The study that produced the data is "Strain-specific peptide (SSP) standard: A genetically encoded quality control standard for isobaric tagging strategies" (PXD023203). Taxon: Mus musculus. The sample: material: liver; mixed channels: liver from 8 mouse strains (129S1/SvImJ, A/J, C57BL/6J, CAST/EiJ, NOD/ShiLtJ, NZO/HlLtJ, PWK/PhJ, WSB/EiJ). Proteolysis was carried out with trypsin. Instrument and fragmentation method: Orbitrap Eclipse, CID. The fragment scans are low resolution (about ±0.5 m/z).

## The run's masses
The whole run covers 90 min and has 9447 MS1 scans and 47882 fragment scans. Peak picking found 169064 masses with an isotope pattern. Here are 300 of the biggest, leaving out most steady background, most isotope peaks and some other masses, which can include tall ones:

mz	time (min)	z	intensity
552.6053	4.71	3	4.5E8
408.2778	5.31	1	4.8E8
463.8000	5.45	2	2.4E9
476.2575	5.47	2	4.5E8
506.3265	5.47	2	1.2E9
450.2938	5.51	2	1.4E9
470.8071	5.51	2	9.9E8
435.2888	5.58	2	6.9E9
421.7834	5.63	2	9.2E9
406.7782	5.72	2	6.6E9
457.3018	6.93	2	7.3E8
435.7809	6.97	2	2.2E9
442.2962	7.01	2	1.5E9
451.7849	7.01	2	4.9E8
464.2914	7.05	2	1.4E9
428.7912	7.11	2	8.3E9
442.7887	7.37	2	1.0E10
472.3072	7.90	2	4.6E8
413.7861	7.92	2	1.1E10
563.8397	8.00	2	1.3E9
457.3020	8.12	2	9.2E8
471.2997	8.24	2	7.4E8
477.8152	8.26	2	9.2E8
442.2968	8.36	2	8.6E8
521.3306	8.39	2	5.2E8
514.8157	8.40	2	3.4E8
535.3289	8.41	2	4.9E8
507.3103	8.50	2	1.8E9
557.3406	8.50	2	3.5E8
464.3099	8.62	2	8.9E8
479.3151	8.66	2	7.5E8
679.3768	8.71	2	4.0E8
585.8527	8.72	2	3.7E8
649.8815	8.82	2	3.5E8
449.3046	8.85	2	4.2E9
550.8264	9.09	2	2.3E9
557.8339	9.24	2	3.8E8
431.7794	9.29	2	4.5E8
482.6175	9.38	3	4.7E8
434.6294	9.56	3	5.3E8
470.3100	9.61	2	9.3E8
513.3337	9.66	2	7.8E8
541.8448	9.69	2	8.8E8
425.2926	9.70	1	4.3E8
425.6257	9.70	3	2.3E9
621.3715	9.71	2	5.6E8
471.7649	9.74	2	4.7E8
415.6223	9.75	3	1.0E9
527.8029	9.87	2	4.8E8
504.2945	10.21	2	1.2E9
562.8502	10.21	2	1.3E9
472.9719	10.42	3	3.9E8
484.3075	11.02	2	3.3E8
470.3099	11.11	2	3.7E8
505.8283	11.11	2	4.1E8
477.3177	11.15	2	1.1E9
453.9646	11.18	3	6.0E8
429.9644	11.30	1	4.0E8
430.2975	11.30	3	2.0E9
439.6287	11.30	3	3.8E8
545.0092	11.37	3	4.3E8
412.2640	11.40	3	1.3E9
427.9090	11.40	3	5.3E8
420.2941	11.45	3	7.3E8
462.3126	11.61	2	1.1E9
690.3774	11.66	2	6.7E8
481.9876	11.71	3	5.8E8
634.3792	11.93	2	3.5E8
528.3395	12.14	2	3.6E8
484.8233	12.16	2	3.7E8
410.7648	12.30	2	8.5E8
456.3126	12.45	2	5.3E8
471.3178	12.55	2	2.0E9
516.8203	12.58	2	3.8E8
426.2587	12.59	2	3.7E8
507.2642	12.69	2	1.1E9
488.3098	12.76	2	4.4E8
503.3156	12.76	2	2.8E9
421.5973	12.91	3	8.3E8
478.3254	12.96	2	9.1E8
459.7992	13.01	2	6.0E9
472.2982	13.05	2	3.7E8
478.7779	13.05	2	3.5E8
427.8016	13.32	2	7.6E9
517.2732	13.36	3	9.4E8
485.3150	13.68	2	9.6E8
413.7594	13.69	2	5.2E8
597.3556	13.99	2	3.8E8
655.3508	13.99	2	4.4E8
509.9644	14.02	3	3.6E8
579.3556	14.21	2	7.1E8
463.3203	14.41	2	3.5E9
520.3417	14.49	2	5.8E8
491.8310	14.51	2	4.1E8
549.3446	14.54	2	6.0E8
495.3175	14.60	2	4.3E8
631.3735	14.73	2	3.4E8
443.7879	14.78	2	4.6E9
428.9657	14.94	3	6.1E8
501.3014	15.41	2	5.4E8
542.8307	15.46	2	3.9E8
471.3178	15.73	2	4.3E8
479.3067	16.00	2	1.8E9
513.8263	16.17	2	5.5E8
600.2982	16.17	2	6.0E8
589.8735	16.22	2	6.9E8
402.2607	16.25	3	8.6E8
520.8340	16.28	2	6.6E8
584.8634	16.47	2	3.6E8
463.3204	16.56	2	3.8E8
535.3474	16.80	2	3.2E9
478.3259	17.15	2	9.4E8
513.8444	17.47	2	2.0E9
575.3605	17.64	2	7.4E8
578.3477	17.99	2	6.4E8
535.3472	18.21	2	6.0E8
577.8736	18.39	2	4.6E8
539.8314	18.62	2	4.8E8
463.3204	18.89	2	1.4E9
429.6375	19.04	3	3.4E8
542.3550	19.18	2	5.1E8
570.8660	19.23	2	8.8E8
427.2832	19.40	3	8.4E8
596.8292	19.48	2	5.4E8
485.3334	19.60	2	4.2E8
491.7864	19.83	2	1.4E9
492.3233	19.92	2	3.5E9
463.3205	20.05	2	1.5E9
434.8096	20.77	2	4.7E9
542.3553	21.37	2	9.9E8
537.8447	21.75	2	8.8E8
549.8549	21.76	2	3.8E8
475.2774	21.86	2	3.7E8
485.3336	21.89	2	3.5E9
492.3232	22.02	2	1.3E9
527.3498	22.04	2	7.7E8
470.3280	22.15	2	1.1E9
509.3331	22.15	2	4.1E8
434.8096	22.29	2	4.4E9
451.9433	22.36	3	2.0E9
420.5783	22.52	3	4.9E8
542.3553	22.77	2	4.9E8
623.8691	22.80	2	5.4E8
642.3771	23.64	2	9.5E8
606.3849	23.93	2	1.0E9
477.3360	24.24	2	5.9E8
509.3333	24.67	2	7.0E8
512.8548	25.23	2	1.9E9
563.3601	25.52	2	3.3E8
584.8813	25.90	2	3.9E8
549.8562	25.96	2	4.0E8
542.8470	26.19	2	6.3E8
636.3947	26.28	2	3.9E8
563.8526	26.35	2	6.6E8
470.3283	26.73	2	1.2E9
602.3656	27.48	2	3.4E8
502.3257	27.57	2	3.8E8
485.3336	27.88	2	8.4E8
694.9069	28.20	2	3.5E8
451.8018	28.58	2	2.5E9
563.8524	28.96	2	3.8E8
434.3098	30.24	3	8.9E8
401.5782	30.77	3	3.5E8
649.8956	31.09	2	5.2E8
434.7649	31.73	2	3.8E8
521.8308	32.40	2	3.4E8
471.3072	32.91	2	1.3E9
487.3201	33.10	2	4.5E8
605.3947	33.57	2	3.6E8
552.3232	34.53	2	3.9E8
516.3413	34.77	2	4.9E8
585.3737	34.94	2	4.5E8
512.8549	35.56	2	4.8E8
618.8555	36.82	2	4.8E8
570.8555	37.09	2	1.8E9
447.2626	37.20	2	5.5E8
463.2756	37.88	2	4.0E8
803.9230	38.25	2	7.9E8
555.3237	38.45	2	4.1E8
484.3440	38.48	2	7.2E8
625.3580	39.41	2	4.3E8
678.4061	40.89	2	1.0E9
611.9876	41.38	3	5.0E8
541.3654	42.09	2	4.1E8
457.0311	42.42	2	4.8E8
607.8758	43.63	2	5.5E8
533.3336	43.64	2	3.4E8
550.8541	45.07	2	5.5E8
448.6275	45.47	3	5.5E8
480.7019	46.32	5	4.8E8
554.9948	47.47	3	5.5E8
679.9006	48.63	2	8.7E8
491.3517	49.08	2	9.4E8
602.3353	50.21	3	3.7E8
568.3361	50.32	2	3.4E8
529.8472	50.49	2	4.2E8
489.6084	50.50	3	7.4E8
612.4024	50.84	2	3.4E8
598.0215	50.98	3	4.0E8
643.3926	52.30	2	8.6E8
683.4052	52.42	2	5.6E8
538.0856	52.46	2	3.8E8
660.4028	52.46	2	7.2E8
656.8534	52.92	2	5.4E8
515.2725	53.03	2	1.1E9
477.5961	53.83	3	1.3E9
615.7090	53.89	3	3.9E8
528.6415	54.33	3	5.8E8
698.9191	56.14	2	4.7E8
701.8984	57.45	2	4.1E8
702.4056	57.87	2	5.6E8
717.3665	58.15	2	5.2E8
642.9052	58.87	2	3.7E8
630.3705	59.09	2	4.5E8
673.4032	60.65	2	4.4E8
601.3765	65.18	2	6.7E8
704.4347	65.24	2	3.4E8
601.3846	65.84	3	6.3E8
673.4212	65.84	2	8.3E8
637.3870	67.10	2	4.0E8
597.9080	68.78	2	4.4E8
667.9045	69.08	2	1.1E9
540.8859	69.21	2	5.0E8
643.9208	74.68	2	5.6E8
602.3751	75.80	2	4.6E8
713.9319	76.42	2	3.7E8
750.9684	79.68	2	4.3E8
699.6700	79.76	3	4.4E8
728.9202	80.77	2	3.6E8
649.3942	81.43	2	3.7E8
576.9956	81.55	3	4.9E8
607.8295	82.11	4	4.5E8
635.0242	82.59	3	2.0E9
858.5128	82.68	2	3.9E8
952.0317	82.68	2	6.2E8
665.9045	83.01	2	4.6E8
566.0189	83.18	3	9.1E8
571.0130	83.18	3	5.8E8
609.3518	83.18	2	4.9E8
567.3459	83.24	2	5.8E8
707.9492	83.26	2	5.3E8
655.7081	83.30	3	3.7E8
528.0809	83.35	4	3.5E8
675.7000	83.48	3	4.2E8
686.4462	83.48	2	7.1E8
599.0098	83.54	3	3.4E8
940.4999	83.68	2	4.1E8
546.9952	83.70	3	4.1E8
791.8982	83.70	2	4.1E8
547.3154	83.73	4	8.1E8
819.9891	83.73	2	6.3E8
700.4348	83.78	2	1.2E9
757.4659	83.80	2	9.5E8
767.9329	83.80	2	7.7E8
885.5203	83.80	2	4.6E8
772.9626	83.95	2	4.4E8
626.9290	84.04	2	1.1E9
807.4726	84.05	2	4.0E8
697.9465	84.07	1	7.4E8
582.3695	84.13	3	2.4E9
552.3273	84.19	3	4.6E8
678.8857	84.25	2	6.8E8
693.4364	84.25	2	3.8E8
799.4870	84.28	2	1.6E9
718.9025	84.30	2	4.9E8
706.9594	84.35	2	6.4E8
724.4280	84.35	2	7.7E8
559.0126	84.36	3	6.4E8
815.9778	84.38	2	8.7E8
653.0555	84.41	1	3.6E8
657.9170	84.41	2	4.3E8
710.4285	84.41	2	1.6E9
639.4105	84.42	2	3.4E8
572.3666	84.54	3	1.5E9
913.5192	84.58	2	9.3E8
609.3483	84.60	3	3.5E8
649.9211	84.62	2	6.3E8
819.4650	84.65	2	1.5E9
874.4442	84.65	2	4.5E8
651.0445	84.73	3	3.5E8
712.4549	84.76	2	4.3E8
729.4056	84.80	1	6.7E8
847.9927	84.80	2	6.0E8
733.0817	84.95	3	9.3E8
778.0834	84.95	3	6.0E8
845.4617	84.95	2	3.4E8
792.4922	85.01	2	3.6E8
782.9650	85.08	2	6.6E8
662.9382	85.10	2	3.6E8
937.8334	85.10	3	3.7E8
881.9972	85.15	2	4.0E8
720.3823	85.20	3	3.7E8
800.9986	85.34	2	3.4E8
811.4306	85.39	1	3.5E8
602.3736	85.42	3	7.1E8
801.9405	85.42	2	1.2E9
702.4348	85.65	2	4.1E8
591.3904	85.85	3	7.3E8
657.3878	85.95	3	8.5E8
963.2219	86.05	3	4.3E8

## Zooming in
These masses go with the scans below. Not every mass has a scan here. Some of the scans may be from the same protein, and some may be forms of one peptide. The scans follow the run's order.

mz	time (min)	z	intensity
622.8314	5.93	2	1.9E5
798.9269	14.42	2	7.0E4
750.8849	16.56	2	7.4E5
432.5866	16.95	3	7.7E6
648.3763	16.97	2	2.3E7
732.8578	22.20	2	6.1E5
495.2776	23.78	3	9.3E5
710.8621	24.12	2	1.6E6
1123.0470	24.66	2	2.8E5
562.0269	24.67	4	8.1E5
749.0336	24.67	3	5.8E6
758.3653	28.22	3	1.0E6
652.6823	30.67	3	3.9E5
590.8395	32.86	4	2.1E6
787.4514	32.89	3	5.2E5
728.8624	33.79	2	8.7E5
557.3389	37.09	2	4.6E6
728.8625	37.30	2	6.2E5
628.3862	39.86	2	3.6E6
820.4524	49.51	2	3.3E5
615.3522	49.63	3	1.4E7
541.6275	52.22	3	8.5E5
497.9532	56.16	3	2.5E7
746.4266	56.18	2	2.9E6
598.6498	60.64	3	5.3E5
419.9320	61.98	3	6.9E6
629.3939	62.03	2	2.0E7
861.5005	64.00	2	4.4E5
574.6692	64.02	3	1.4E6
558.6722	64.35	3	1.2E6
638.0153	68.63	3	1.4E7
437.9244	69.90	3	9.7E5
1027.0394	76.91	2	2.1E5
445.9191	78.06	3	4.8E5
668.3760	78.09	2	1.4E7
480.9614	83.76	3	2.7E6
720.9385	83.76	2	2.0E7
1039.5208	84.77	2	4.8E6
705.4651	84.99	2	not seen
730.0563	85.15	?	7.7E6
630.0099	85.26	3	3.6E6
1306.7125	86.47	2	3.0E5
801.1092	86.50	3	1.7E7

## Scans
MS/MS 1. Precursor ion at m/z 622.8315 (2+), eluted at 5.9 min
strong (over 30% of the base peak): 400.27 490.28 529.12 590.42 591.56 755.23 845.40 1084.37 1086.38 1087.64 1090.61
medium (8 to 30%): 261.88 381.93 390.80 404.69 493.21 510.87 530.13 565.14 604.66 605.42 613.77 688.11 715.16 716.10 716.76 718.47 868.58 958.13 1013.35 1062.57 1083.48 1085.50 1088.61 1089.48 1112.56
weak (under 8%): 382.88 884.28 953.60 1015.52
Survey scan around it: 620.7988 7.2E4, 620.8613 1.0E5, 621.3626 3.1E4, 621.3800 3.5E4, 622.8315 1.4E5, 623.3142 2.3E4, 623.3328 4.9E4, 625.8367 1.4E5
Identified fragments: 400.27 -> y4 | 529.12 -> y5 +E | 755.23 -> y7 +PE | 490.28 -> b2 +[TMTpro]-GQ | 845.40 -> b5 +PEE | 1013.35 -> b7 +PA | 613.77 -> precursor-H2O²⁺
First choice: [TMTpro]-GQPEEPAGR (fairly confident)
Protein: Zinc finger CCCH domain-containing protein 11A (Zc3h11a, Q6NZF1)

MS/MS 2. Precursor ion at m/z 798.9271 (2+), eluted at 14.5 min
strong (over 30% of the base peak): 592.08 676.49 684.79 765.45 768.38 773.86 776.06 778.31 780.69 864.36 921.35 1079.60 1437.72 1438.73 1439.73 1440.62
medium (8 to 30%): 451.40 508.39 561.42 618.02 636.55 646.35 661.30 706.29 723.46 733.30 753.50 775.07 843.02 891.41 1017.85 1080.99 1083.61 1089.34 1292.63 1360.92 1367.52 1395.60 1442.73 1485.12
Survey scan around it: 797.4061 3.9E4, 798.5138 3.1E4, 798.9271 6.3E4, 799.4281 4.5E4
Identified fragments: 451.40 -> y1 +K[TMTpro] | 508.39 -> y2 +G | 676.49 -> y4 +PA | 733.30 -> y5 +G | 891.41 -> y7 +SA | 592.08 -> b3 +[TMTpro]-S[Formyl]GD | 706.29 -> b5 +GG | 864.36 -> b7 +SA | 921.35 -> b8 +G | 1089.34 -> b10 +PA | 561.42 -> y3-H2O
First choice: [TMTpro]-S[Formyl]GDGGSAGPAGK[TMTpro] (fairly confident)
Protein: Protein CDV3 (Cdv3, Q4VAA2)

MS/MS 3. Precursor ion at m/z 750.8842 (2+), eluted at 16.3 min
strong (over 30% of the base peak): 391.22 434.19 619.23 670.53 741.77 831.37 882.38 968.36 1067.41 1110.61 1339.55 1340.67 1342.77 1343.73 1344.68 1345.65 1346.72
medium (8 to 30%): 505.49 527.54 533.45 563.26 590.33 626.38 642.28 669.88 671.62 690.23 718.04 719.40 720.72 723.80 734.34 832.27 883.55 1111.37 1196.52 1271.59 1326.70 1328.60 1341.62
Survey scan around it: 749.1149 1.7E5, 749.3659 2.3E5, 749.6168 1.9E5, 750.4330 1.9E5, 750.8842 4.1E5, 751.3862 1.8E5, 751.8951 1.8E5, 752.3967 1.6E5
Identified fragments: 391.22 -> y3 +SER | 619.23 -> y5 +ID | 734.34 -> y6 +D | 831.37 -> y7 +P | 968.36 -> y8 +H | 1067.41 -> y9 +V | 434.19 -> b1 +[TMTpro]-E | 533.45 -> b2 +V | 670.53 -> b3 +H | 882.38 -> b5 +PD | 1110.61 -> b7 +ID | 1326.70 -> b9 +SE | 505.49 -> a2 | 642.28 -> a3 | 741.77 -> precursor-H2O²⁺ | 671.62 -> b3+i | 832.27 -> y7+i | 883.55 -> b5+i
First choice: [TMTpro]-EVHPDIDSER (confident)
Protein: Peroxisomal acyl-coenzyme A oxidase 2 (Acox2, Q9QXD1)

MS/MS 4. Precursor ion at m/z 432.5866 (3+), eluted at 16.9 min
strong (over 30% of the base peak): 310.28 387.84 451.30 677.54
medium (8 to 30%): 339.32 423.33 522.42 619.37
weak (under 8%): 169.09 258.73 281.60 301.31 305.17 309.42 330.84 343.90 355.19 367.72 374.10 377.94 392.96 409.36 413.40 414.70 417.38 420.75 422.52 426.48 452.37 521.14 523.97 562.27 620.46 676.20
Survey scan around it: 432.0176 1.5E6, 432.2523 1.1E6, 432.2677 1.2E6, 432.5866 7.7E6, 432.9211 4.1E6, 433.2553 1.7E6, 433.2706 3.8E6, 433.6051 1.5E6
Identified fragments: 451.30 -> y1 +K[TMTpro] | 522.42 -> y2 +A | 619.37 -> y3 +P | 310.28 -> y3²⁺ | 676.20 -> y4 +G | 677.54 -> b4 | 387.84 -> b5²⁺ +P | 423.33 -> b6²⁺ +A | 452.37 -> y1+i
First choice: [TMTpro]-AEDGPAK[TMTpro] (fairly confident)
Protein: Neuromodulin (Gap43, P06837)

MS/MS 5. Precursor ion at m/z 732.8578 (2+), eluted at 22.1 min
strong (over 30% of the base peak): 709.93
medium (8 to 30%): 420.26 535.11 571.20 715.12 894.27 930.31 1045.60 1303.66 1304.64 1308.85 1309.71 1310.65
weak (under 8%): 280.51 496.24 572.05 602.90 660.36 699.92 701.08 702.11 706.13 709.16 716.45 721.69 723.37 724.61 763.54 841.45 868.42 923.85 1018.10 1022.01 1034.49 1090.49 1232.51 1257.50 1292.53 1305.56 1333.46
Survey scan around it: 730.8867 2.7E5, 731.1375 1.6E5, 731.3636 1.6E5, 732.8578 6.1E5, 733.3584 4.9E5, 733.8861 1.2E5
Identified fragments: 571.20 -> y5 | 702.11 -> y6 +M | 930.31 -> y8 +NN | 1045.60 -> y9 +D | 420.26 -> b1 +[TMTpro]-D | 535.11 -> b2 +D | 894.27 -> b5 +NNM | 1090.49 -> b7 +PV | 572.05 -> y5+i
First choice: [TMTpro]-DDNNMPVT[Formyl]AR (fairly confident)
Protein: Peroxiredoxin-6 (Prdx6, O08709)

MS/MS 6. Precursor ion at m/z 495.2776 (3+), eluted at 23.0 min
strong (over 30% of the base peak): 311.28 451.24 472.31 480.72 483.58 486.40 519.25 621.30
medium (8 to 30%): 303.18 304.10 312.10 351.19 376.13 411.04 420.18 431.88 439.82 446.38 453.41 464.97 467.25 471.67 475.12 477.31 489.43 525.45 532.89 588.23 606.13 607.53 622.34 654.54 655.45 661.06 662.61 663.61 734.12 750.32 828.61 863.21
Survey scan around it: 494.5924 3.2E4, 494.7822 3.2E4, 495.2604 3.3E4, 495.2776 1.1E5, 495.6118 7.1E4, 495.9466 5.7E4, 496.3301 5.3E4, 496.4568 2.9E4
Identified fragments: 411.04 -> y3 +VHR | 621.30 -> y5 +PL | 311.28 -> y5²⁺ | 750.32 -> y6 +E | 376.13 -> y6²⁺ | 439.82 -> y7²⁺ +Q | 483.58 -> y8²⁺ +S | 532.89 -> y9²⁺ +V | 420.18 -> b1 +[TMTpro]-D | 519.25 -> b2 +V | 606.13 -> b3 +S | 734.12 -> b4 +Q | 863.21 -> b5 +E | 480.72 -> b6²⁺ +P | 655.45 -> b9²⁺ +LVH | 588.23 -> b3-H2O | 489.43 -> precursor-H2O³⁺ | 622.34 -> y5+i
First choice: [TMTpro]-DVSQEPLVHR (confident)
Protein: ATP-binding cassette sub-family A member 6 (Abca6, Q8K441)

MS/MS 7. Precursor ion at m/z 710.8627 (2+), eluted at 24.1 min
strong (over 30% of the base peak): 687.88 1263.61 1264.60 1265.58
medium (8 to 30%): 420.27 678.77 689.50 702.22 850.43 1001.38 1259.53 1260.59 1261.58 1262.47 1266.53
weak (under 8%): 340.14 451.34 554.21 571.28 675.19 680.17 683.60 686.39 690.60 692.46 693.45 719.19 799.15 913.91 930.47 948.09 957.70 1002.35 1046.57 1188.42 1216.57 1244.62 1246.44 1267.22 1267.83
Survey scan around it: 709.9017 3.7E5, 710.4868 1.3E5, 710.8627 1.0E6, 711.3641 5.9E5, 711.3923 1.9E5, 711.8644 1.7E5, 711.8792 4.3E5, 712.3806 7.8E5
Identified fragments: 571.28 -> y5 | 1001.38 -> y9 | 420.27 -> b1 +[TMTpro]-D | 719.19 -> b4 +ANN | 850.43 -> b5 +M | 1046.57 -> b7 +PV | 1246.44 -> b9 +T[Formyl]A | 554.21 -> y5-NH3 | 1002.35 -> y9+i
First choice: [TMTpro]-DANNMPVT[Formyl]AR (fairly confident)
Protein: a variant or close relative of Peroxiredoxin-6 (Prdx6, O08709)

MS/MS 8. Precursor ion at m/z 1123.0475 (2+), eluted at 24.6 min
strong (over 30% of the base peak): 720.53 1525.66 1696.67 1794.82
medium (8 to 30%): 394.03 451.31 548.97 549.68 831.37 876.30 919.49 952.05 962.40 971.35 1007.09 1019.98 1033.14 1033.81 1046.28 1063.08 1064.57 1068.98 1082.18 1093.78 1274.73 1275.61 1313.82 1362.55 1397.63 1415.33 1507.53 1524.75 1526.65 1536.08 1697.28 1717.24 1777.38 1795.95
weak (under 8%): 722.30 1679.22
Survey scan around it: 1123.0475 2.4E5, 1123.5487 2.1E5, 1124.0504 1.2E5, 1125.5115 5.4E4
Identified fragments: 451.31 -> y1 +K[TMTpro] | 720.53 -> y4 +PGD | 919.49 -> y6 +AQ | 1274.73 -> y10 | 1524.75 -> y12 +YS | 1696.67 -> y14 +GD | 971.35 -> b6 | 1397.63 -> b11 | 1525.66 -> b12 +Q | 1794.82 -> b15 +PGD | 831.37 -> y5-NH3 | 1507.53 -> b12-H2O | 1526.65 -> b12+i | 1795.95 -> b15+i
First choice: [TMTpro]-EDGDYSPNGSAQPGDK[TMTpro] (confident)
Protein: 2-oxoadipate dehydrogenase complex component E1 (Dhtkd1, A2ATU0)

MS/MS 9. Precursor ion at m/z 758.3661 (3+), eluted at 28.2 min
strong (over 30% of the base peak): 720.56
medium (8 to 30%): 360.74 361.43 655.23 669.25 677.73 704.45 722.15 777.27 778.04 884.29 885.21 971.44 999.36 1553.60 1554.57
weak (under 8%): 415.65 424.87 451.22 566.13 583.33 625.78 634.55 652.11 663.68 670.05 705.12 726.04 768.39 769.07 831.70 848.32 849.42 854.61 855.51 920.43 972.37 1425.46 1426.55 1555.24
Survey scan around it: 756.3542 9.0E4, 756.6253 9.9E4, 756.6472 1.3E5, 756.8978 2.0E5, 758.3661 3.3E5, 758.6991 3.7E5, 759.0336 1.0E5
Against scan 8, the neutral mass is about 28.00 Da heavier. The peaks in common include that scan's b6, y1 and y4. Moved by the same mass: that scan's b11 to 1425.46, b12 to 1553.60.
Identified fragments: 451.22 -> y1 +K[TMTpro] | 566.13 -> y2 +D | 720.56 -> y4 +PG | 360.74 -> y4²⁺ | 848.32 -> y5 +Q | 424.87 -> y5²⁺ | 652.11 -> y10²⁺ | 920.43 -> y15²⁺ | 361.43 -> b4²⁺ | 884.29 -> b5 +Y | 971.44 -> b6 +S | 677.73 -> b10²⁺ | 1425.46 -> b11 +A | 1553.60 -> b12 +Q | 704.45 -> b11-H2O²⁺ | 669.25 -> b10-H2O²⁺ or b10-NH3²⁺ | 777.27 -> b12²⁺ or y12²⁺ | 972.37 -> b6+i | 1426.55 -> b11+i
First choice: [TMTpro]-EDGDYSPNGS[Formyl]AQPGDK[TMTpro] (tentative); [TMTpro]-EDGDYS[Formyl]PNGSAQPGDK[TMTpro] (doubtful)
Too few site-determining ions to place the modification firmly.
Protein: 2-oxoadipate dehydrogenase complex component E1 (Dhtkd1, A2ATU0), if the peptide is right

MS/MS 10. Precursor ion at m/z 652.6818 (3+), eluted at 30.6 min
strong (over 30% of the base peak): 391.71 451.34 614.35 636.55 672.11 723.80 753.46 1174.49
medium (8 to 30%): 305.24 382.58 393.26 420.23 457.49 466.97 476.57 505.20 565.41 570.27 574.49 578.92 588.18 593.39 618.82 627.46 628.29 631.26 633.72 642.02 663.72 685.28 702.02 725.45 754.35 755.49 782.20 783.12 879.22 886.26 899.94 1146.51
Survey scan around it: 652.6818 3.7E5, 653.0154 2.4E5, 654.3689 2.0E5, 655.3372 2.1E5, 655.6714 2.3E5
Identified fragments: 451.34 -> y1 +K[TMTpro] | 614.35 -> y2 +Y | 782.20 -> y4 +PA | 391.71 -> y4²⁺ | 628.29 -> y8²⁺ | 420.23 -> b1 +[TMTpro]-S[Formyl] | 588.18 -> b3 +PA | 1174.49 -> b8 | 636.55 -> b9²⁺ +P | 672.11 -> b10²⁺ +A | 753.46 -> b11²⁺ +Y | 618.82 -> y8-H2O²⁺ | 570.27 -> b3-H2O | 578.92 -> b8-H2O²⁺ | 783.12 -> y4+i
First choice: [TMTpro]-S[Formyl]PANTQENPAYK[TMTpro] (leaning); [TMTpro]-SPANT[Formyl]QENPAYK[TMTpro] (doubtful)
Too few site-determining ions to place the modification firmly.
Protein: Peroxisomal acyl-coenzyme A oxidase 2 (Acox2, Q9QXD1)

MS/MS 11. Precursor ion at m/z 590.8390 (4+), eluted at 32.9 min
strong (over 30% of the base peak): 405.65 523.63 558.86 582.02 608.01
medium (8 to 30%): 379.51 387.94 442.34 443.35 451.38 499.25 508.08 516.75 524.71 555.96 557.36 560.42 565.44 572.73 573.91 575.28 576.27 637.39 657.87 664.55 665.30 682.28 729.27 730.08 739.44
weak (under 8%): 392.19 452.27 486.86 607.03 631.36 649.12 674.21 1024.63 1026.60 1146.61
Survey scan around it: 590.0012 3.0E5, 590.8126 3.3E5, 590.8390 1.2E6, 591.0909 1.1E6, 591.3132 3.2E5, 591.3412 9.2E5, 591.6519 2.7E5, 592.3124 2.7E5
Identified fragments: 451.38 -> y1 +K[TMTpro] | 442.34 -> y2²⁺ +K[TMTpro] | 608.01 -> y5²⁺ +PAY | 665.30 -> y6²⁺ +N | 729.27 -> y7²⁺ +E | 486.86 -> y7³⁺ | 392.19 -> b1 +[TMTpro]-S | 560.42 -> b3 +PA | 674.21 -> b4 +N | 516.75 -> b7²⁺ +TQE | 1146.61 -> b8 +N | 573.91 -> b8²⁺ | 657.87 -> b10²⁺ +PA | 739.44 -> b11²⁺ +Y | 443.35 -> b6-H2O²⁺ | 649.12 -> b10-H2O²⁺
First choice: [TMTpro]-SPANTQENPAYK[TMTpro]K[TMTpro] (confident)
Protein: Peroxisomal acyl-coenzyme A oxidase 2 (Acox2, Q9QXD1)

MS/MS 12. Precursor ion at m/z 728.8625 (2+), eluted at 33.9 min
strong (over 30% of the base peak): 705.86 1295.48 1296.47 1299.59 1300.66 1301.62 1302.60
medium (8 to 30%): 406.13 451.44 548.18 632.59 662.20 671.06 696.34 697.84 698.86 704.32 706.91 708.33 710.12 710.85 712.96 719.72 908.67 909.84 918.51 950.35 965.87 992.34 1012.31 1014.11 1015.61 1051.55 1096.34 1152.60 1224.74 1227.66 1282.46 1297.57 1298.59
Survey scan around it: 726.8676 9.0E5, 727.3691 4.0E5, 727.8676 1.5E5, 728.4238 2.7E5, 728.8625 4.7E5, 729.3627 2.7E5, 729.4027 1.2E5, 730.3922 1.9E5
Identified fragments: 950.35 -> y9 | 1051.55 -> y10 +T | 406.13 -> b1 +[TMTpro]-T | 1096.34 -> b9 | 1282.46 -> b10 +W | 719.72 -> precursor-H2O²⁺
First choice: [TMTpro]-TTS[Formyl]AGTGGMWR (doubtful); [TMTpro]-TTSAGT[Formyl]GGMWR (doubtful)
Too few site-determining ions to place the modification firmly.
Protein: Protein transport protein Sec61 subunit beta (Sec61b, Q9CQS8), if the peptide is right

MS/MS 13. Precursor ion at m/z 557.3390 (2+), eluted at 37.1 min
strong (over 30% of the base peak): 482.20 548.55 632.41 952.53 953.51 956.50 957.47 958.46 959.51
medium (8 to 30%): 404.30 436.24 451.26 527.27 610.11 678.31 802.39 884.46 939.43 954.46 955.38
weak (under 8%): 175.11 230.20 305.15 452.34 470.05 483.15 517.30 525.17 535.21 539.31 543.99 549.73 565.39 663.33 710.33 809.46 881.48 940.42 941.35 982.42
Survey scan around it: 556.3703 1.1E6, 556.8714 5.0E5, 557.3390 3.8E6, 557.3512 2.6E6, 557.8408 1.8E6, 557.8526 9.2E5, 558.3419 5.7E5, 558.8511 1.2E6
Identified fragments: 175.11 -> y1 +R | 482.20 -> y4 +GLH | 710.33 -> y6 +LD | 404.30 -> b1 +[TMTpro]-V | 517.30 -> b2 +L | 632.41 -> b3 +D | 802.39 -> b5 +GL | 939.43 -> b6 +H | 548.55 -> precursor-H2O²⁺ | 483.15 -> y4+i | 940.42 -> b6+i
First choice: [TMTpro]-VLDGLHR (fairly confident)
Protein: 3-alpha-hydroxysteroid dehydrogenase type 1 (Akr1c14, Q91WT7)

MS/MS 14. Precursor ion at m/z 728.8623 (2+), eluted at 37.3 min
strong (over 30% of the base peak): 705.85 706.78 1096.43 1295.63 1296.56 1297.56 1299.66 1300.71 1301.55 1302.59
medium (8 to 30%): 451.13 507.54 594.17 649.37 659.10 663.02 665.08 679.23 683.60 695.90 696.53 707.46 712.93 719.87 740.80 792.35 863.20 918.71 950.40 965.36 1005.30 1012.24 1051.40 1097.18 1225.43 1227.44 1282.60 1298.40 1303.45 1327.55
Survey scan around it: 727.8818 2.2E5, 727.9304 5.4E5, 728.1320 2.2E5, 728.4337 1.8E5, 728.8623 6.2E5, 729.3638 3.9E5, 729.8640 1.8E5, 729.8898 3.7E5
Identified fragments: 792.35 -> y7 | 863.20 -> y8 +A | 950.40 -> y9 +S | 1051.40 -> y10 +T | 594.17 -> b3 +[TMTpro]-TTS | 665.08 -> b4 +A | 965.36 -> b8 | 1096.43 -> b9 +M | 1282.60 -> b10 +W | 719.87 -> precursor-H2O²⁺
First choice: [TMTpro]-TTSAGT[Formyl]GGMWR (doubtful)
Protein: Protein transport protein Sec61 subunit beta (Sec61b, Q9CQS8), if the peptide is right

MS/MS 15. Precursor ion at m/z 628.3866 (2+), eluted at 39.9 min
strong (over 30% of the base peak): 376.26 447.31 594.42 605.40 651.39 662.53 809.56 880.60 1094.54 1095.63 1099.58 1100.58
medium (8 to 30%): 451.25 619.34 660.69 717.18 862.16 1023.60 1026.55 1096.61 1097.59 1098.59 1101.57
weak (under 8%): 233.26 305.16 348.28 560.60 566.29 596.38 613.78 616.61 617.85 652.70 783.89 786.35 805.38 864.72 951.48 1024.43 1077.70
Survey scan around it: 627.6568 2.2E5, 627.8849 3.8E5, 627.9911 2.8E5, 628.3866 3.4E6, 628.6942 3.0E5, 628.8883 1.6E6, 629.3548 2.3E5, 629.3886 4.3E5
Identified fragments: 451.25 -> y1 +K[TMTpro] | 605.40 -> y3 +PG | 662.53 -> y4 +G | 809.56 -> y5 +F | 880.60 -> y6 +A | 376.26 -> b1 +[TMTpro]-A | 447.31 -> b2 +A | 594.42 -> b3 +F | 651.39 -> b4 +G | 805.38 -> b6 +PG | 348.28 -> a1 | 566.29 -> a3 | 619.34 -> precursor-H2O²⁺
First choice: [TMTpro]-AAFGPGK[TMTpro] (confident)
Protein: Galectin-3-binding protein (Lgals3bp, Q07797)

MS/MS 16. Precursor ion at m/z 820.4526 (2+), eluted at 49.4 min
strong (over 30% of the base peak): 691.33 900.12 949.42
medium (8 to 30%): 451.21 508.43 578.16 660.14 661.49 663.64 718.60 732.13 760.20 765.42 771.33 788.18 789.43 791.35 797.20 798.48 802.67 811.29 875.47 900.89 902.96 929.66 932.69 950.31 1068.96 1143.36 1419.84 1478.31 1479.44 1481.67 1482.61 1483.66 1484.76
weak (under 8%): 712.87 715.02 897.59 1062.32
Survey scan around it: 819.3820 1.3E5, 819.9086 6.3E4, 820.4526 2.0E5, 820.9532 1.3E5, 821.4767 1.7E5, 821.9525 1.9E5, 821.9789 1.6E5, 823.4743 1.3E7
Identified fragments: 451.21 -> y1 +K[TMTpro] | 508.43 -> y2 +G | 765.42 -> y4 +PC[Carbamidomethyl] | 949.42 -> y6 +PS | 578.16 -> b3 +[TMTpro]-S[Formyl]SA | 691.33 -> b4 +I | 875.47 -> b6 +PS | 811.29 -> precursor-H2O²⁺ | 950.31 -> y6+i
First choice: [TMTpro]-S[Formyl]SAIPSPC[Carbamidomethyl]GK[TMTpro] (tentative); [TMTpro]-SS[Formyl]AIPSPC[Carbamidomethyl]GK[TMTpro] (tentative)
Too few site-determining ions to place the modification firmly.
Protein: Very long-chain specific acyl-CoA dehydrogenase, mitochondrial (Acadvl, P50544)

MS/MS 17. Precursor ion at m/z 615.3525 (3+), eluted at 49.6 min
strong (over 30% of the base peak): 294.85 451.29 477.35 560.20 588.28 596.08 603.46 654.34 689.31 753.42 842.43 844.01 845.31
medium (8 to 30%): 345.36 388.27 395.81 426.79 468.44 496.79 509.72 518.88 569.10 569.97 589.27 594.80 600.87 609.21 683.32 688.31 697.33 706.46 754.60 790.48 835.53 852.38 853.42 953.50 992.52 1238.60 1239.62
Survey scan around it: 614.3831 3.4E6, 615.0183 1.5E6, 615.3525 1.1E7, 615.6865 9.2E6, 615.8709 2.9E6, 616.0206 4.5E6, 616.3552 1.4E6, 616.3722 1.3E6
Identified fragments: 451.29 -> y1 +K[TMTpro] | 588.28 -> y2 +H | 294.85 -> y2²⁺ | 689.31 -> y3 +T | 345.36 -> y3²⁺ | 790.48 -> y4 +T | 395.81 -> y4²⁺ | 992.52 -> y6 +TT | 496.79 -> y6²⁺ | 596.08 -> y8²⁺ +VV | 654.34 -> b3 +[TMTpro]-YAD | 753.42 -> b4 +V | 852.38 -> b5 +V | 426.79 -> b5²⁺ | 953.50 -> b6 +T | 477.35 -> b6²⁺ | 697.33 -> b10²⁺ | 518.88 -> b7-H2O²⁺ | 1238.60 -> b9-H2O | 688.31 -> b10-H2O²⁺ | 468.44 -> b1 or b6-H2O²⁺ | 589.27 -> y2+i | 754.60 -> b4+i | 853.42 -> b5+i | 1239.62 -> b9-H2O+i
First choice: [TMTpro]-YADVVTTTTHK[TMTpro] (confident)
Protein: Serine hydroxymethyltransferase, mitochondrial (Shmt2, Q9CZN7)

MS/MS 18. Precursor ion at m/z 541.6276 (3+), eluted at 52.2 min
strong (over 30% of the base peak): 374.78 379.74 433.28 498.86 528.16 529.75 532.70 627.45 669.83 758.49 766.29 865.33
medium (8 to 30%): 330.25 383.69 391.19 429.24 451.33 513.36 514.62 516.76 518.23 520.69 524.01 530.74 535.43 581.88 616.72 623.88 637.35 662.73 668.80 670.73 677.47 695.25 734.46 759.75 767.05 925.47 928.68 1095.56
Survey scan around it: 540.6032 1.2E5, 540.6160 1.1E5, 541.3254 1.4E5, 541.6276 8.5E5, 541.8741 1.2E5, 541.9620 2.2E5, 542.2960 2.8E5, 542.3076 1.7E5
Identified fragments: 391.19 -> y3 +CLR | 528.16 -> y4 +H | 627.45 -> y5 +V | 758.49 -> y6 +M | 379.74 -> y6²⁺ | 429.24 -> y7²⁺ +V | 695.25 -> b4 | 766.29 -> b5 +A | 865.33 -> b6 +V | 433.28 -> b6²⁺ | 498.86 -> b7²⁺ +M | 1095.56 -> b8 +V | 616.72 -> b9²⁺ +H | 668.80 -> b10²⁺ +C | 677.47 -> b4-H2O
First choice: [TMTpro]-TTTSAVMVHCLR (confident)
Protein: Carboxylesterase 1D (Ces1d, Q8VCT4)

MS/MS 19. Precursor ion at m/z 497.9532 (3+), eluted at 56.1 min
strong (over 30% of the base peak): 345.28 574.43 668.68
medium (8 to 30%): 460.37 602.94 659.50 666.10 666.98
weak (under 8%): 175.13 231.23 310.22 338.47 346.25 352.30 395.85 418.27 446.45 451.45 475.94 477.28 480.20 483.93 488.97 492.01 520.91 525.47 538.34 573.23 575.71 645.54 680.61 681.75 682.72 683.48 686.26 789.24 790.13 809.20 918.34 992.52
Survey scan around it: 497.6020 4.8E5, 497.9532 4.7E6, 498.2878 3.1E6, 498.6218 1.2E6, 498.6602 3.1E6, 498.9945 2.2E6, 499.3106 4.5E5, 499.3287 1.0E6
Identified fragments: 175.13 -> y1 +R | 345.28 -> y3 +GL | 573.23 -> y5 +LD | 789.24 -> y7 +SE | 918.34 -> y8 +E | 602.94 -> b8²⁺ | 659.50 -> b9²⁺ +L | 460.37 -> y4 or b5²⁺ | 574.43 -> b2 or b7²⁺ | 790.13 -> y7+i
First choice: [TMTpro]-RLESELDGLR (confident)
Protein: 3-hydroxyanthranilate 3,4-dioxygenase (Haao, Q78JT3)

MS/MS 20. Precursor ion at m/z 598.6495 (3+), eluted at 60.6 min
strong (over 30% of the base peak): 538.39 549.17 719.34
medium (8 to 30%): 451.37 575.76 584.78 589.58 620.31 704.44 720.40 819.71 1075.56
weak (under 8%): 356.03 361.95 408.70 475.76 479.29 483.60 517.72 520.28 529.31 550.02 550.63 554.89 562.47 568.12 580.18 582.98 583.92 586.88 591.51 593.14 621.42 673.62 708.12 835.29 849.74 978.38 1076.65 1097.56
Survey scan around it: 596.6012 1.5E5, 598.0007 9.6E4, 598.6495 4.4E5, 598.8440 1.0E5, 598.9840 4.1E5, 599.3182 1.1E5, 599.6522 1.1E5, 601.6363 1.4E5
Identified fragments: 479.29 -> y4 | 978.38 -> y8 | 1075.56 -> y9 +P | 538.39 -> y9²⁺ | 620.31 -> b3 +[TMTpro]-SVE | 719.34 -> b4 +V | 708.12 -> b10²⁺ | 819.71 -> b12²⁺ +HS | 621.42 -> b3+i | 1076.65 -> y9+i
First choice: [TMTpro]-SVEVPEELQVHSH (confident)
Protein: 2-oxoadipate dehydrogenase complex component E1 (Dhtkd1, A2ATU0)

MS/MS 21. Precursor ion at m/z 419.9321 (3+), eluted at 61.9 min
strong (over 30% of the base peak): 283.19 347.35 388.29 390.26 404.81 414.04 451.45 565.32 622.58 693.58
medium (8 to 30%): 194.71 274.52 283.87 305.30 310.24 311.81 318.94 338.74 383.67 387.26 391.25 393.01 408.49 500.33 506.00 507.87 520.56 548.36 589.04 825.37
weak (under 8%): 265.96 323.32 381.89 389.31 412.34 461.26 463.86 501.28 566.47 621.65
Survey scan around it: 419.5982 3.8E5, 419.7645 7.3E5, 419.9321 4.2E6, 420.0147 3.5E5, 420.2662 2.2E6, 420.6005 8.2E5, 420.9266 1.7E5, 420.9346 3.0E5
Identified fragments: 451.45 -> y1 +K[TMTpro] | 283.87 -> b3²⁺ +[TMTpro]-FGG | 548.36 -> b3-H2O | 414.04 -> precursor-H2O³⁺
First choice: [TMTpro]-FGGGALK[TMTpro] (fairly confident)
Protein: Rab-like protein 3 (Rabl3, Q9D4V7)

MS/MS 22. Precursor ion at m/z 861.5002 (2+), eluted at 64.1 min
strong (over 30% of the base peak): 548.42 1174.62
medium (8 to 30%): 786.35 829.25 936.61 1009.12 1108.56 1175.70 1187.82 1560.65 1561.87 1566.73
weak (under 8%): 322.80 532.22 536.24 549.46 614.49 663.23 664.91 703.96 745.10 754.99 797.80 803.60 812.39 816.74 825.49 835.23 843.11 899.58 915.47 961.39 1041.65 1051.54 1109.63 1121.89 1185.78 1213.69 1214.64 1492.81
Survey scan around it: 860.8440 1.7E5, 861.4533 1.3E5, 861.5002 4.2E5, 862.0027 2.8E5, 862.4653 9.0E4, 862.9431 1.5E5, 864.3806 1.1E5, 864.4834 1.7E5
Identified fragments: 548.42 -> y2 +PK[TMTpro] | 936.61 -> y6 | 1051.54 -> y7 +D | 1108.56 -> y8 +G | 614.49 -> b3 +[TMTpro]-PVI | 786.35 -> b5 +GD | 1174.62 -> b9 | 1041.65 -> b8-H2O | 549.46 -> y2+i | 1109.63 -> y8+i | 1175.70 -> b9+i
First choice: [TMTpro]-PVIGDSSVDPK[TMTpro] (confident)
Protein: 2-oxoadipate dehydrogenase complex component E1 (Dhtkd1, A2ATU0)

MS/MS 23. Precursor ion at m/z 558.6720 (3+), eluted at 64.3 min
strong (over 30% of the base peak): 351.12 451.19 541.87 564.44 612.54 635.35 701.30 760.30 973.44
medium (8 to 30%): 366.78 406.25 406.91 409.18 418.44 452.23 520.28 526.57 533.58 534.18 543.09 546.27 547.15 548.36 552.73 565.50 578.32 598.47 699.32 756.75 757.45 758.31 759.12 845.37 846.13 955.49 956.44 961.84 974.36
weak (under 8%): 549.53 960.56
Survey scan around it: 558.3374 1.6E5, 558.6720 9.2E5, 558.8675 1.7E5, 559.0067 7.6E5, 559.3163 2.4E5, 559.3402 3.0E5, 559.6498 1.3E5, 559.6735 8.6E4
Identified fragments: 451.19 -> y1 +K[TMTpro] | 564.44 -> y2 +L | 701.30 -> y3 +H | 351.12 -> y3²⁺ | 520.28 -> y6²⁺ +PIQ | 578.32 -> b2 +[TMTpro]-C[Carbamidomethyl]I | 635.35 -> b3 +G | 366.78 -> b4²⁺ +P | 845.37 -> b5 +I | 973.44 -> b6 +Q | 612.54 -> b8²⁺ +HL | 546.27 -> y2-H2O | 955.49 -> b6-H2O | 552.73 -> precursor-H2O³⁺ | 452.23 -> y1+i | 565.50 -> y2+i | 974.36 -> b6+i
First choice: [TMTpro]-C[Carbamidomethyl]IGPIQHLK[TMTpro] (confident)
Protein: ATP-binding cassette sub-family A member 6 (Abca6, Q8K441)

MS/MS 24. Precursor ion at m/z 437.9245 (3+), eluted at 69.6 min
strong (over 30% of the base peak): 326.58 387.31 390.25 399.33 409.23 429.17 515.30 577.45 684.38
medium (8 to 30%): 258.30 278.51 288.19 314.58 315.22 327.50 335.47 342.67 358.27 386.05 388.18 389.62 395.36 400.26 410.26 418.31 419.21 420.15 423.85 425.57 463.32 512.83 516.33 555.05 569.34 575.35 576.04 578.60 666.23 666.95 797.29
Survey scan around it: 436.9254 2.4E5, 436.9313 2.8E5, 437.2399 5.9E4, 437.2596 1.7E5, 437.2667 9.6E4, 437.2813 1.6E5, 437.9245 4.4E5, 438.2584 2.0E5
Identified fragments: 288.19 -> y2 +LR | 387.31 -> y3 +V | 515.30 -> y4 +Q | 258.30 -> y4²⁺ | 314.58 -> y5²⁺ +L | 358.27 -> y6²⁺ +S | 684.38 -> b3 +[TMTpro]-EYS | 797.29 -> b4 +L | 399.33 -> b4²⁺ | 463.32 -> b5²⁺ +Q | 512.83 -> b6²⁺ +V | 390.25 -> b4-H2O²⁺ | 569.34 -> a2 or b7²⁺ | 388.18 -> y3+i | 516.33 -> y4+i
First choice: [TMTpro]-EYSLQVLR (confident)
Protein: Serine hydroxymethyltransferase, mitochondrial (Shmt2, Q9CZN7)

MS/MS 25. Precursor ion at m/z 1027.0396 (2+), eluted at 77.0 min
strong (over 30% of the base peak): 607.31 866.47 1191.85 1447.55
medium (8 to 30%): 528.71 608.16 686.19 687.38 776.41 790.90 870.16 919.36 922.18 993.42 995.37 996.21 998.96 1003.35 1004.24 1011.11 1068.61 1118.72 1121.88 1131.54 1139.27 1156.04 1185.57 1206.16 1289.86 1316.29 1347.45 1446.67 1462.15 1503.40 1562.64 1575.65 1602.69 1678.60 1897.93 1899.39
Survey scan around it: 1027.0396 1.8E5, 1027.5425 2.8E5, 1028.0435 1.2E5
Identified fragments: 607.31 -> y3 +GVK[TMTpro] | 1131.54 -> y7 | 1347.45 -> y9 +SE | 1562.64 -> y11 +NT | 922.18 -> b6 | 1446.67 -> b10 | 1503.40 -> b11 +G | 1602.69 -> b12 +V | 776.41 -> b5-NH3 | 1003.35 -> b7-H2O | 993.42 -> a7 | 608.16 -> y3+i | 1004.24 -> b7-H2O+i
First choice: [TMTpro]-AS[Formyl]NTSEVYFDGVK[TMTpro] (tentative); [TMTpro]-ASNT[Formyl]SEVYFDGVK[TMTpro] (doubtful); [TMTpro]-ASNTS[Formyl]EVYFDGVK[TMTpro] (doubtful)
Too few site-determining ions to place the modification firmly.
Protein: Very long-chain specific acyl-CoA dehydrogenase, mitochondrial (Acadvl, P50544)

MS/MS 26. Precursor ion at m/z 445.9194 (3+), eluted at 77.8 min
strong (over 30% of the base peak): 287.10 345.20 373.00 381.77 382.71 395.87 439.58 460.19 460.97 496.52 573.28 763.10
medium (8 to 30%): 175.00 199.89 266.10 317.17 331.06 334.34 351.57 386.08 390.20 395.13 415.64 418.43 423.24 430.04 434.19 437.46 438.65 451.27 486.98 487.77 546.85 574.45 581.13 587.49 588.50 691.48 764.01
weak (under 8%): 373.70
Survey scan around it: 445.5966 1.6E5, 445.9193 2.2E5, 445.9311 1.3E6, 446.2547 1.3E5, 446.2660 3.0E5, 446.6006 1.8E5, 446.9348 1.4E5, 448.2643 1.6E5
Compared with scan 19, the neutral mass is about 156.10 Da lighter. The peaks in common include that scan's y1, y3 and y5. Moved by the same mass, divided by the ion's charge: that scan's b9²⁺ to 581.13 (b8²⁺ here).
Identified fragments: 175.00 -> y1 +R | 345.20 -> y3 +GL | 460.19 -> y4 +D | 573.28 -> y5 +L | 287.10 -> y5²⁺ | 351.57 -> y6²⁺ +E | 395.13 -> y7²⁺ +S | 418.43 -> b1 +[TMTpro]-L | 438.65 -> b5²⁺ | 496.52 -> b6²⁺ +D | 581.13 -> b8²⁺ +GL | 390.20 -> a1
First choice: [TMTpro]-LESELDGLR (confident)
Protein: 3-hydroxyanthranilate 3,4-dioxygenase (Haao, Q78JT3)

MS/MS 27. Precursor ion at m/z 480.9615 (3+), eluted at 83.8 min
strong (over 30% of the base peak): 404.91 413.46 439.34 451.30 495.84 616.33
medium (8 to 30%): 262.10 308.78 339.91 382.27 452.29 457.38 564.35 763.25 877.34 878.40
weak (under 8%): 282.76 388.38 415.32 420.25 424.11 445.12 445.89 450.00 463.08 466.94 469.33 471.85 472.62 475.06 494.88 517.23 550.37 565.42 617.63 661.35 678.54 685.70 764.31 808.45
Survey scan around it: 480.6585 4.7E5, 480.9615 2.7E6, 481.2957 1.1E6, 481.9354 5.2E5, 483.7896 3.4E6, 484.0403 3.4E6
Identified fragments: 451.30 -> y1 +K[TMTpro] | 564.35 -> y2 +L | 282.76 -> y2²⁺ | 678.54 -> y3 +N | 339.91 -> y3²⁺ | 413.46 -> y4²⁺ +F | 420.25 -> b1 +[TMTpro]-D | 517.23 -> b2 +P | 616.33 -> b3 +V | 308.78 -> b3²⁺ | 763.25 -> b4 +F | 382.27 -> b4²⁺ | 877.34 -> b5 +N | 439.34 -> b5²⁺ | 495.84 -> b6²⁺ +L | 661.35 -> y3-NH3 | 452.29 -> y1+i | 565.42 -> y2+i | 764.31 -> b4+i | 878.40 -> b5+i
First choice: [TMTpro]-DPVFNLK[TMTpro] (confident)
Protein: Peroxisomal acyl-coenzyme A oxidase 2 (Acox2, Q9QXD1)

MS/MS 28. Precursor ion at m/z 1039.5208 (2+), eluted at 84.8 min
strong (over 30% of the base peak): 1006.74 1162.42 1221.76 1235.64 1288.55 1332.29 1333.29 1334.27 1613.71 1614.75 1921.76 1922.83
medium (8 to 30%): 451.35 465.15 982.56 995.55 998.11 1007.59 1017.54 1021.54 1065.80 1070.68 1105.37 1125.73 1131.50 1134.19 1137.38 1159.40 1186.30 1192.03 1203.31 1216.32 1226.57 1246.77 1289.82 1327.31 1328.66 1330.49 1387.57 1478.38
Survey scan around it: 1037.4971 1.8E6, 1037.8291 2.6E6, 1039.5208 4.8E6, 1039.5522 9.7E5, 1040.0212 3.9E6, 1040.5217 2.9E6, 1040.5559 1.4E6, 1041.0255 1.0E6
Identified fragments: 1125.73 -> y10 | 1288.55 -> y11 +Y | 1387.57 -> y12 +V | 1613.71 -> y14 +PE | 465.15 -> b1 +[TMTpro]-C[Carbamidomethyl] | 1226.57 -> b8 | 1137.38 -> b7-H2O | 1614.75 -> y14+i
First choice: [TMTpro]-C[Carbamidomethyl]PEVYTTAWAYVSAR (fairly confident)
Protein: Peroxisomal acyl-coenzyme A oxidase 2 (Acox2, Q9QXD1)

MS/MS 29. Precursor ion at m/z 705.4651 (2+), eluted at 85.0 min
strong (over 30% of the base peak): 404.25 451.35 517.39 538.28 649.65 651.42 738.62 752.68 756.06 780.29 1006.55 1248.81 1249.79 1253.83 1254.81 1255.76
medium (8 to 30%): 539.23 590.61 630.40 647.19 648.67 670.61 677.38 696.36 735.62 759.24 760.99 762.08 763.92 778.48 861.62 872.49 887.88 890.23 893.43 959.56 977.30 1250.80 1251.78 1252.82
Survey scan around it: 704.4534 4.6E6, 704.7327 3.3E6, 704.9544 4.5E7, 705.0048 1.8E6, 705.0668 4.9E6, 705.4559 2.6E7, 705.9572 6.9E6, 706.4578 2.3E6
Identified fragments: 451.35 -> y1 +K[TMTpro] | 538.28 -> y2 +S | 651.42 -> y3 +L | 780.29 -> y4 +E | 893.43 -> y5 +L | 1006.55 -> y6 +I | 404.25 -> b1 +[TMTpro]-V | 517.39 -> b2 +I | 630.40 -> b3 +L | 759.24 -> b4 +E | 872.49 -> b5 +L | 959.56 -> b6 +S | 696.36 -> precursor-H2O²⁺ | 539.23 -> y2+i
First choice: [TMTpro]-VILELSK[TMTpro] (confident)
Protein: ATP-binding cassette sub-family A member 6 (Abca6, Q8K441)

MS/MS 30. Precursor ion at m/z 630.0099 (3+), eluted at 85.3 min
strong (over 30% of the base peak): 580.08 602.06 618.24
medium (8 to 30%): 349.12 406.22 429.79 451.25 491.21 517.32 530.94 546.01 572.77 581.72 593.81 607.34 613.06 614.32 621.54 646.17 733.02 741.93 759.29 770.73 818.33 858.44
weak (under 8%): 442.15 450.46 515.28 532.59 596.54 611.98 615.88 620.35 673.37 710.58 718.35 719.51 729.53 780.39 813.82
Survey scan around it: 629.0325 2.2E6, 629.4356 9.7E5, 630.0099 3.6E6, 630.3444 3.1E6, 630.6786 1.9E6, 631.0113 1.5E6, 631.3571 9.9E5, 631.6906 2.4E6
Identified fragments: 349.12 -> y3 +SSR | 406.22 -> y4 +G | 620.35 -> y6 +TL | 780.39 -> y7 +C[Carbamidomethyl] | 646.17 -> b3 +[TMTpro]-DII | 759.29 -> b4 +L | 858.44 -> b5 +V | 741.93 -> b10²⁺ | 770.73 -> b11²⁺ +G | 813.82 -> b12²⁺ +S | 515.28 -> b2-H2O | 546.01 -> b7-H2O²⁺ | 733.02 -> b10-H2O²⁺ | 618.24 -> a3
First choice: [TMTpro]-DIILVSYC[Carbamidomethyl]TLGSSR (confident)
Protein: 3-alpha-hydroxysteroid dehydrogenase type 1 (Akr1c14, Q91WT7)

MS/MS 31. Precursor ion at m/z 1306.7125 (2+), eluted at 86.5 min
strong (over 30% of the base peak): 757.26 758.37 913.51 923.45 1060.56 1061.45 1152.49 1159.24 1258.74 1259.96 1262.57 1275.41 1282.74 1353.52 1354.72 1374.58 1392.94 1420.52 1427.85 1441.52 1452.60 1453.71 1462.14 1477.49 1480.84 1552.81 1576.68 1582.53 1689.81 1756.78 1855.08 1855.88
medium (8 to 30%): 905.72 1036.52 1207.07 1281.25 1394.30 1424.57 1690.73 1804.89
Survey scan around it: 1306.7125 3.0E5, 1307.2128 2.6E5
Identified fragments: 757.26 -> y7 | 913.51 -> y9 +GV | 1060.56 -> y10 +F | 1258.74 -> y12 +VV | 923.45 -> b5 | 1036.52 -> b6 +L | 1353.52 -> b9 +MAD | 1452.60 -> b10 +V | 1855.08 -> b14 | 905.72 -> b5-H2O | 1424.57 -> a10 | 758.37 -> y7+i
First choice: [TMTpro]-DLFQDLMADVVFGVPSVIVSR with an M+1 precursor (fairly confident)
Protein: Carboxylesterase 1D (Ces1d, Q8VCT4)

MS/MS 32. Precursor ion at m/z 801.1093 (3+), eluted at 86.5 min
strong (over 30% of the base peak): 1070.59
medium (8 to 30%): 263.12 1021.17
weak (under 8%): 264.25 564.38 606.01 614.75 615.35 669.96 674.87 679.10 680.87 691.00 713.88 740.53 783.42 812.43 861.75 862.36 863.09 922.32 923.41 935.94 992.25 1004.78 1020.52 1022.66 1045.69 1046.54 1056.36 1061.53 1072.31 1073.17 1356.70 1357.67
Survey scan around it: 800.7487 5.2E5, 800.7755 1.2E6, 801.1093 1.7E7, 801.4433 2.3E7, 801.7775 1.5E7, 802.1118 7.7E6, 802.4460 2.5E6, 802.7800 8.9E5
Identified fragments: 263.12 -> y2 +PF | 1045.69 -> y10 | 564.38 -> b7²⁺ | 614.75 -> b8²⁺ +T | 1356.70 -> b9 +Q | 679.10 -> b9²⁺ | 935.94 -> b14²⁺ | 992.25 -> b15²⁺ +L | 1020.52 -> b16²⁺ +G | 1070.59 -> b17²⁺ +V | 1357.67 -> b9+i
First choice: [TMTpro]-YVNLEGFTQPVAVFLGVPF (tentative)
Protein: Carboxylesterase 1D (Ces1d, Q8VCT4), if the peptide is right

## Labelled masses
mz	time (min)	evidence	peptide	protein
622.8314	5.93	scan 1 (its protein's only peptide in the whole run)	[TMTpro]-GQPEEPAGR	Zc3h11a (rests on one peptide)
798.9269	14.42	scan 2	[TMTpro]-S[Formyl]GDGGSAGPAGK[TMTpro]	Cdv3
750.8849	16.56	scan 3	[TMTpro]-EVHPDIDSER	Acox2
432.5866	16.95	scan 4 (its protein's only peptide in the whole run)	[TMTpro]-AEDGPAK[TMTpro]	Gap43 (rests on one peptide)
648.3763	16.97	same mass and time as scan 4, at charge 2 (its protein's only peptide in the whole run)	[TMTpro]-AEDGPAK[TMTpro]	Gap43 (rests on one peptide)
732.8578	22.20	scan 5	[TMTpro]-DDNNMPVT[Formyl]AR	Prdx6
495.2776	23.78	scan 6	[TMTpro]-DVSQEPLVHR	Abca6
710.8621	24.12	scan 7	[TMTpro]-DANNMPVT[Formyl]AR	a variant or close relative of Prdx6
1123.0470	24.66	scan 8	[TMTpro]-EDGDYSPNGSAQPGDK[TMTpro]	Dhtkd1
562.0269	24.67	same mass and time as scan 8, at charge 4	[TMTpro]-EDGDYSPNGSAQPGDK[TMTpro]	Dhtkd1
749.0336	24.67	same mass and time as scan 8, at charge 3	[TMTpro]-EDGDYSPNGSAQPGDK[TMTpro]	Dhtkd1
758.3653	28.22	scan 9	[TMTpro]-EDGDYSPNGS[Formyl]AQPGDK[TMTpro] (uncertain)	Dhtkd1, if the peptide is right
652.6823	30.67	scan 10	[TMTpro]-S[Formyl]PANTQENPAYK[TMTpro] (site uncertain)	Acox2
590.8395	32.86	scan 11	[TMTpro]-SPANTQENPAYK[TMTpro]K[TMTpro]	Acox2
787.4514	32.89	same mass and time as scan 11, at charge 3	[TMTpro]-SPANTQENPAYK[TMTpro]K[TMTpro]	Acox2
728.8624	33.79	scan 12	[TMTpro]-TTS[Formyl]AGTGGMWR (only a guess)	Sec61b, if the peptide is right
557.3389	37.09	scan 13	[TMTpro]-VLDGLHR	Akr1c14
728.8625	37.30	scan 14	[TMTpro]-TTSAGT[Formyl]GGMWR (only a guess)	Sec61b, if the peptide is right
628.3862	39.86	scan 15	[TMTpro]-AAFGPGK[TMTpro]	Lgals3bp
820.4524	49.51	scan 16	[TMTpro]-S[Formyl]SAIPSPC[Carbamidomethyl]GK[TMTpro] (site uncertain)	Acadvl
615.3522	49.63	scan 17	[TMTpro]-YADVVTTTTHK[TMTpro]	Shmt2
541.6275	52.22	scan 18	[TMTpro]-TTTSAVMVHCLR	Ces1d
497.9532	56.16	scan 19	[TMTpro]-RLESELDGLR	Haao
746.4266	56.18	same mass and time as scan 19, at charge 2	[TMTpro]-RLESELDGLR	Haao
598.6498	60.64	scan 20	[TMTpro]-SVEVPEELQVHSH	Dhtkd1
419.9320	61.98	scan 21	[TMTpro]-FGGGALK[TMTpro]	Rabl3
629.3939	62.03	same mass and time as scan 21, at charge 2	[TMTpro]-FGGGALK[TMTpro]	Rabl3
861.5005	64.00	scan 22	[TMTpro]-PVIGDSSVDPK[TMTpro]	Dhtkd1
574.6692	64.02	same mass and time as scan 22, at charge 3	[TMTpro]-PVIGDSSVDPK[TMTpro]	Dhtkd1
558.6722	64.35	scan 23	[TMTpro]-C[Carbamidomethyl]IGPIQHLK[TMTpro]	Abca6
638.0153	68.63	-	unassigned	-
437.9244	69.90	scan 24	[TMTpro]-EYSLQVLR	Shmt2
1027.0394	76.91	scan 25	[TMTpro]-AS[Formyl]NTSEVYFDGVK[TMTpro] (site uncertain)	Acadvl
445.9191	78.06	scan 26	[TMTpro]-LESELDGLR	Haao
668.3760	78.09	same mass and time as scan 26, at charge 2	[TMTpro]-LESELDGLR	Haao
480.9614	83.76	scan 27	[TMTpro]-DPVFNLK[TMTpro]	Acox2
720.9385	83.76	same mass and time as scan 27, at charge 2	[TMTpro]-DPVFNLK[TMTpro]	Acox2
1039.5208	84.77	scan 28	[TMTpro]-C[Carbamidomethyl]PEVYTTAWAYVSAR	Acox2
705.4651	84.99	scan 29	[TMTpro]-VILELSK[TMTpro]	Abca6
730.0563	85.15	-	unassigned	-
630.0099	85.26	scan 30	[TMTpro]-DIILVSYC[Carbamidomethyl]TLGSSR	Akr1c14
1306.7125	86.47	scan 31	[TMTpro]-DLFQDLMADVVFGVPSVIVSR with an M+1 precursor	Ces1d
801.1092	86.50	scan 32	[TMTpro]-YVNLEGFTQPVAVFLGVPF (uncertain)	Ces1d, if the peptide is right

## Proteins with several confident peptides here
- Scans 3, 10, 11, 27 and 28: 5 peptides of Peroxisomal acyl-coenzyme A oxidase 2 (Acox2, Q9QXD1). These scans cover residues 17-26, 60-66, 495-509 and 656-668 of its 681 residues.
- Scans 5 and 7: 2 peptides of Peroxiredoxin-6 (Prdx6, O08709) or of its close relatives.
- Scans 6, 23 and 29: 3 peptides of ATP-binding cassette sub-family A member 6 (Abca6, Q8K441). These scans cover residues 1500-1508, 1523-1532 and 1592-1598 of its 1624 residues.
- Scans 8, 20 and 22: 3 peptides of 2-oxoadipate dehydrogenase complex component E1 (Dhtkd1, A2ATU0). These scans cover residues 310-325, 539-551 and 791-801 of its 921 residues. Scan 9 may belong here too.
- Scans 13 and 30: 2 peptides of 3-alpha-hydroxysteroid dehydrogenase type 1 (Akr1c14, Q91WT7). These scans cover residues 210-223 and 295-301 of its 323 residues.
- Scans 16 and 25: 2 peptides of Very long-chain specific acyl-CoA dehydrogenase, mitochondrial (Acadvl, P50544). These scans cover residues 231-240 and 305-317 of its 656 residues.
- Scans 17 and 24: 2 peptides of Serine hydroxymethyltransferase, mitochondrial (Shmt2, Q9CZN7). These scans cover residues 270-280 and 349-356 of its 504 residues.
- Scans 18 and 31: 2 peptides of Carboxylesterase 1D (Ces1d, Q8VCT4). These scans cover residues 275-286 and 413-433 of its 565 residues. Scan 32 may belong here too.
- Scans 19 and 26: 2 peptides of 3-hydroxyanthranilate 3,4-dioxygenase (Haao, Q78JT3). These scans cover residues 108-117 of its 286 residues.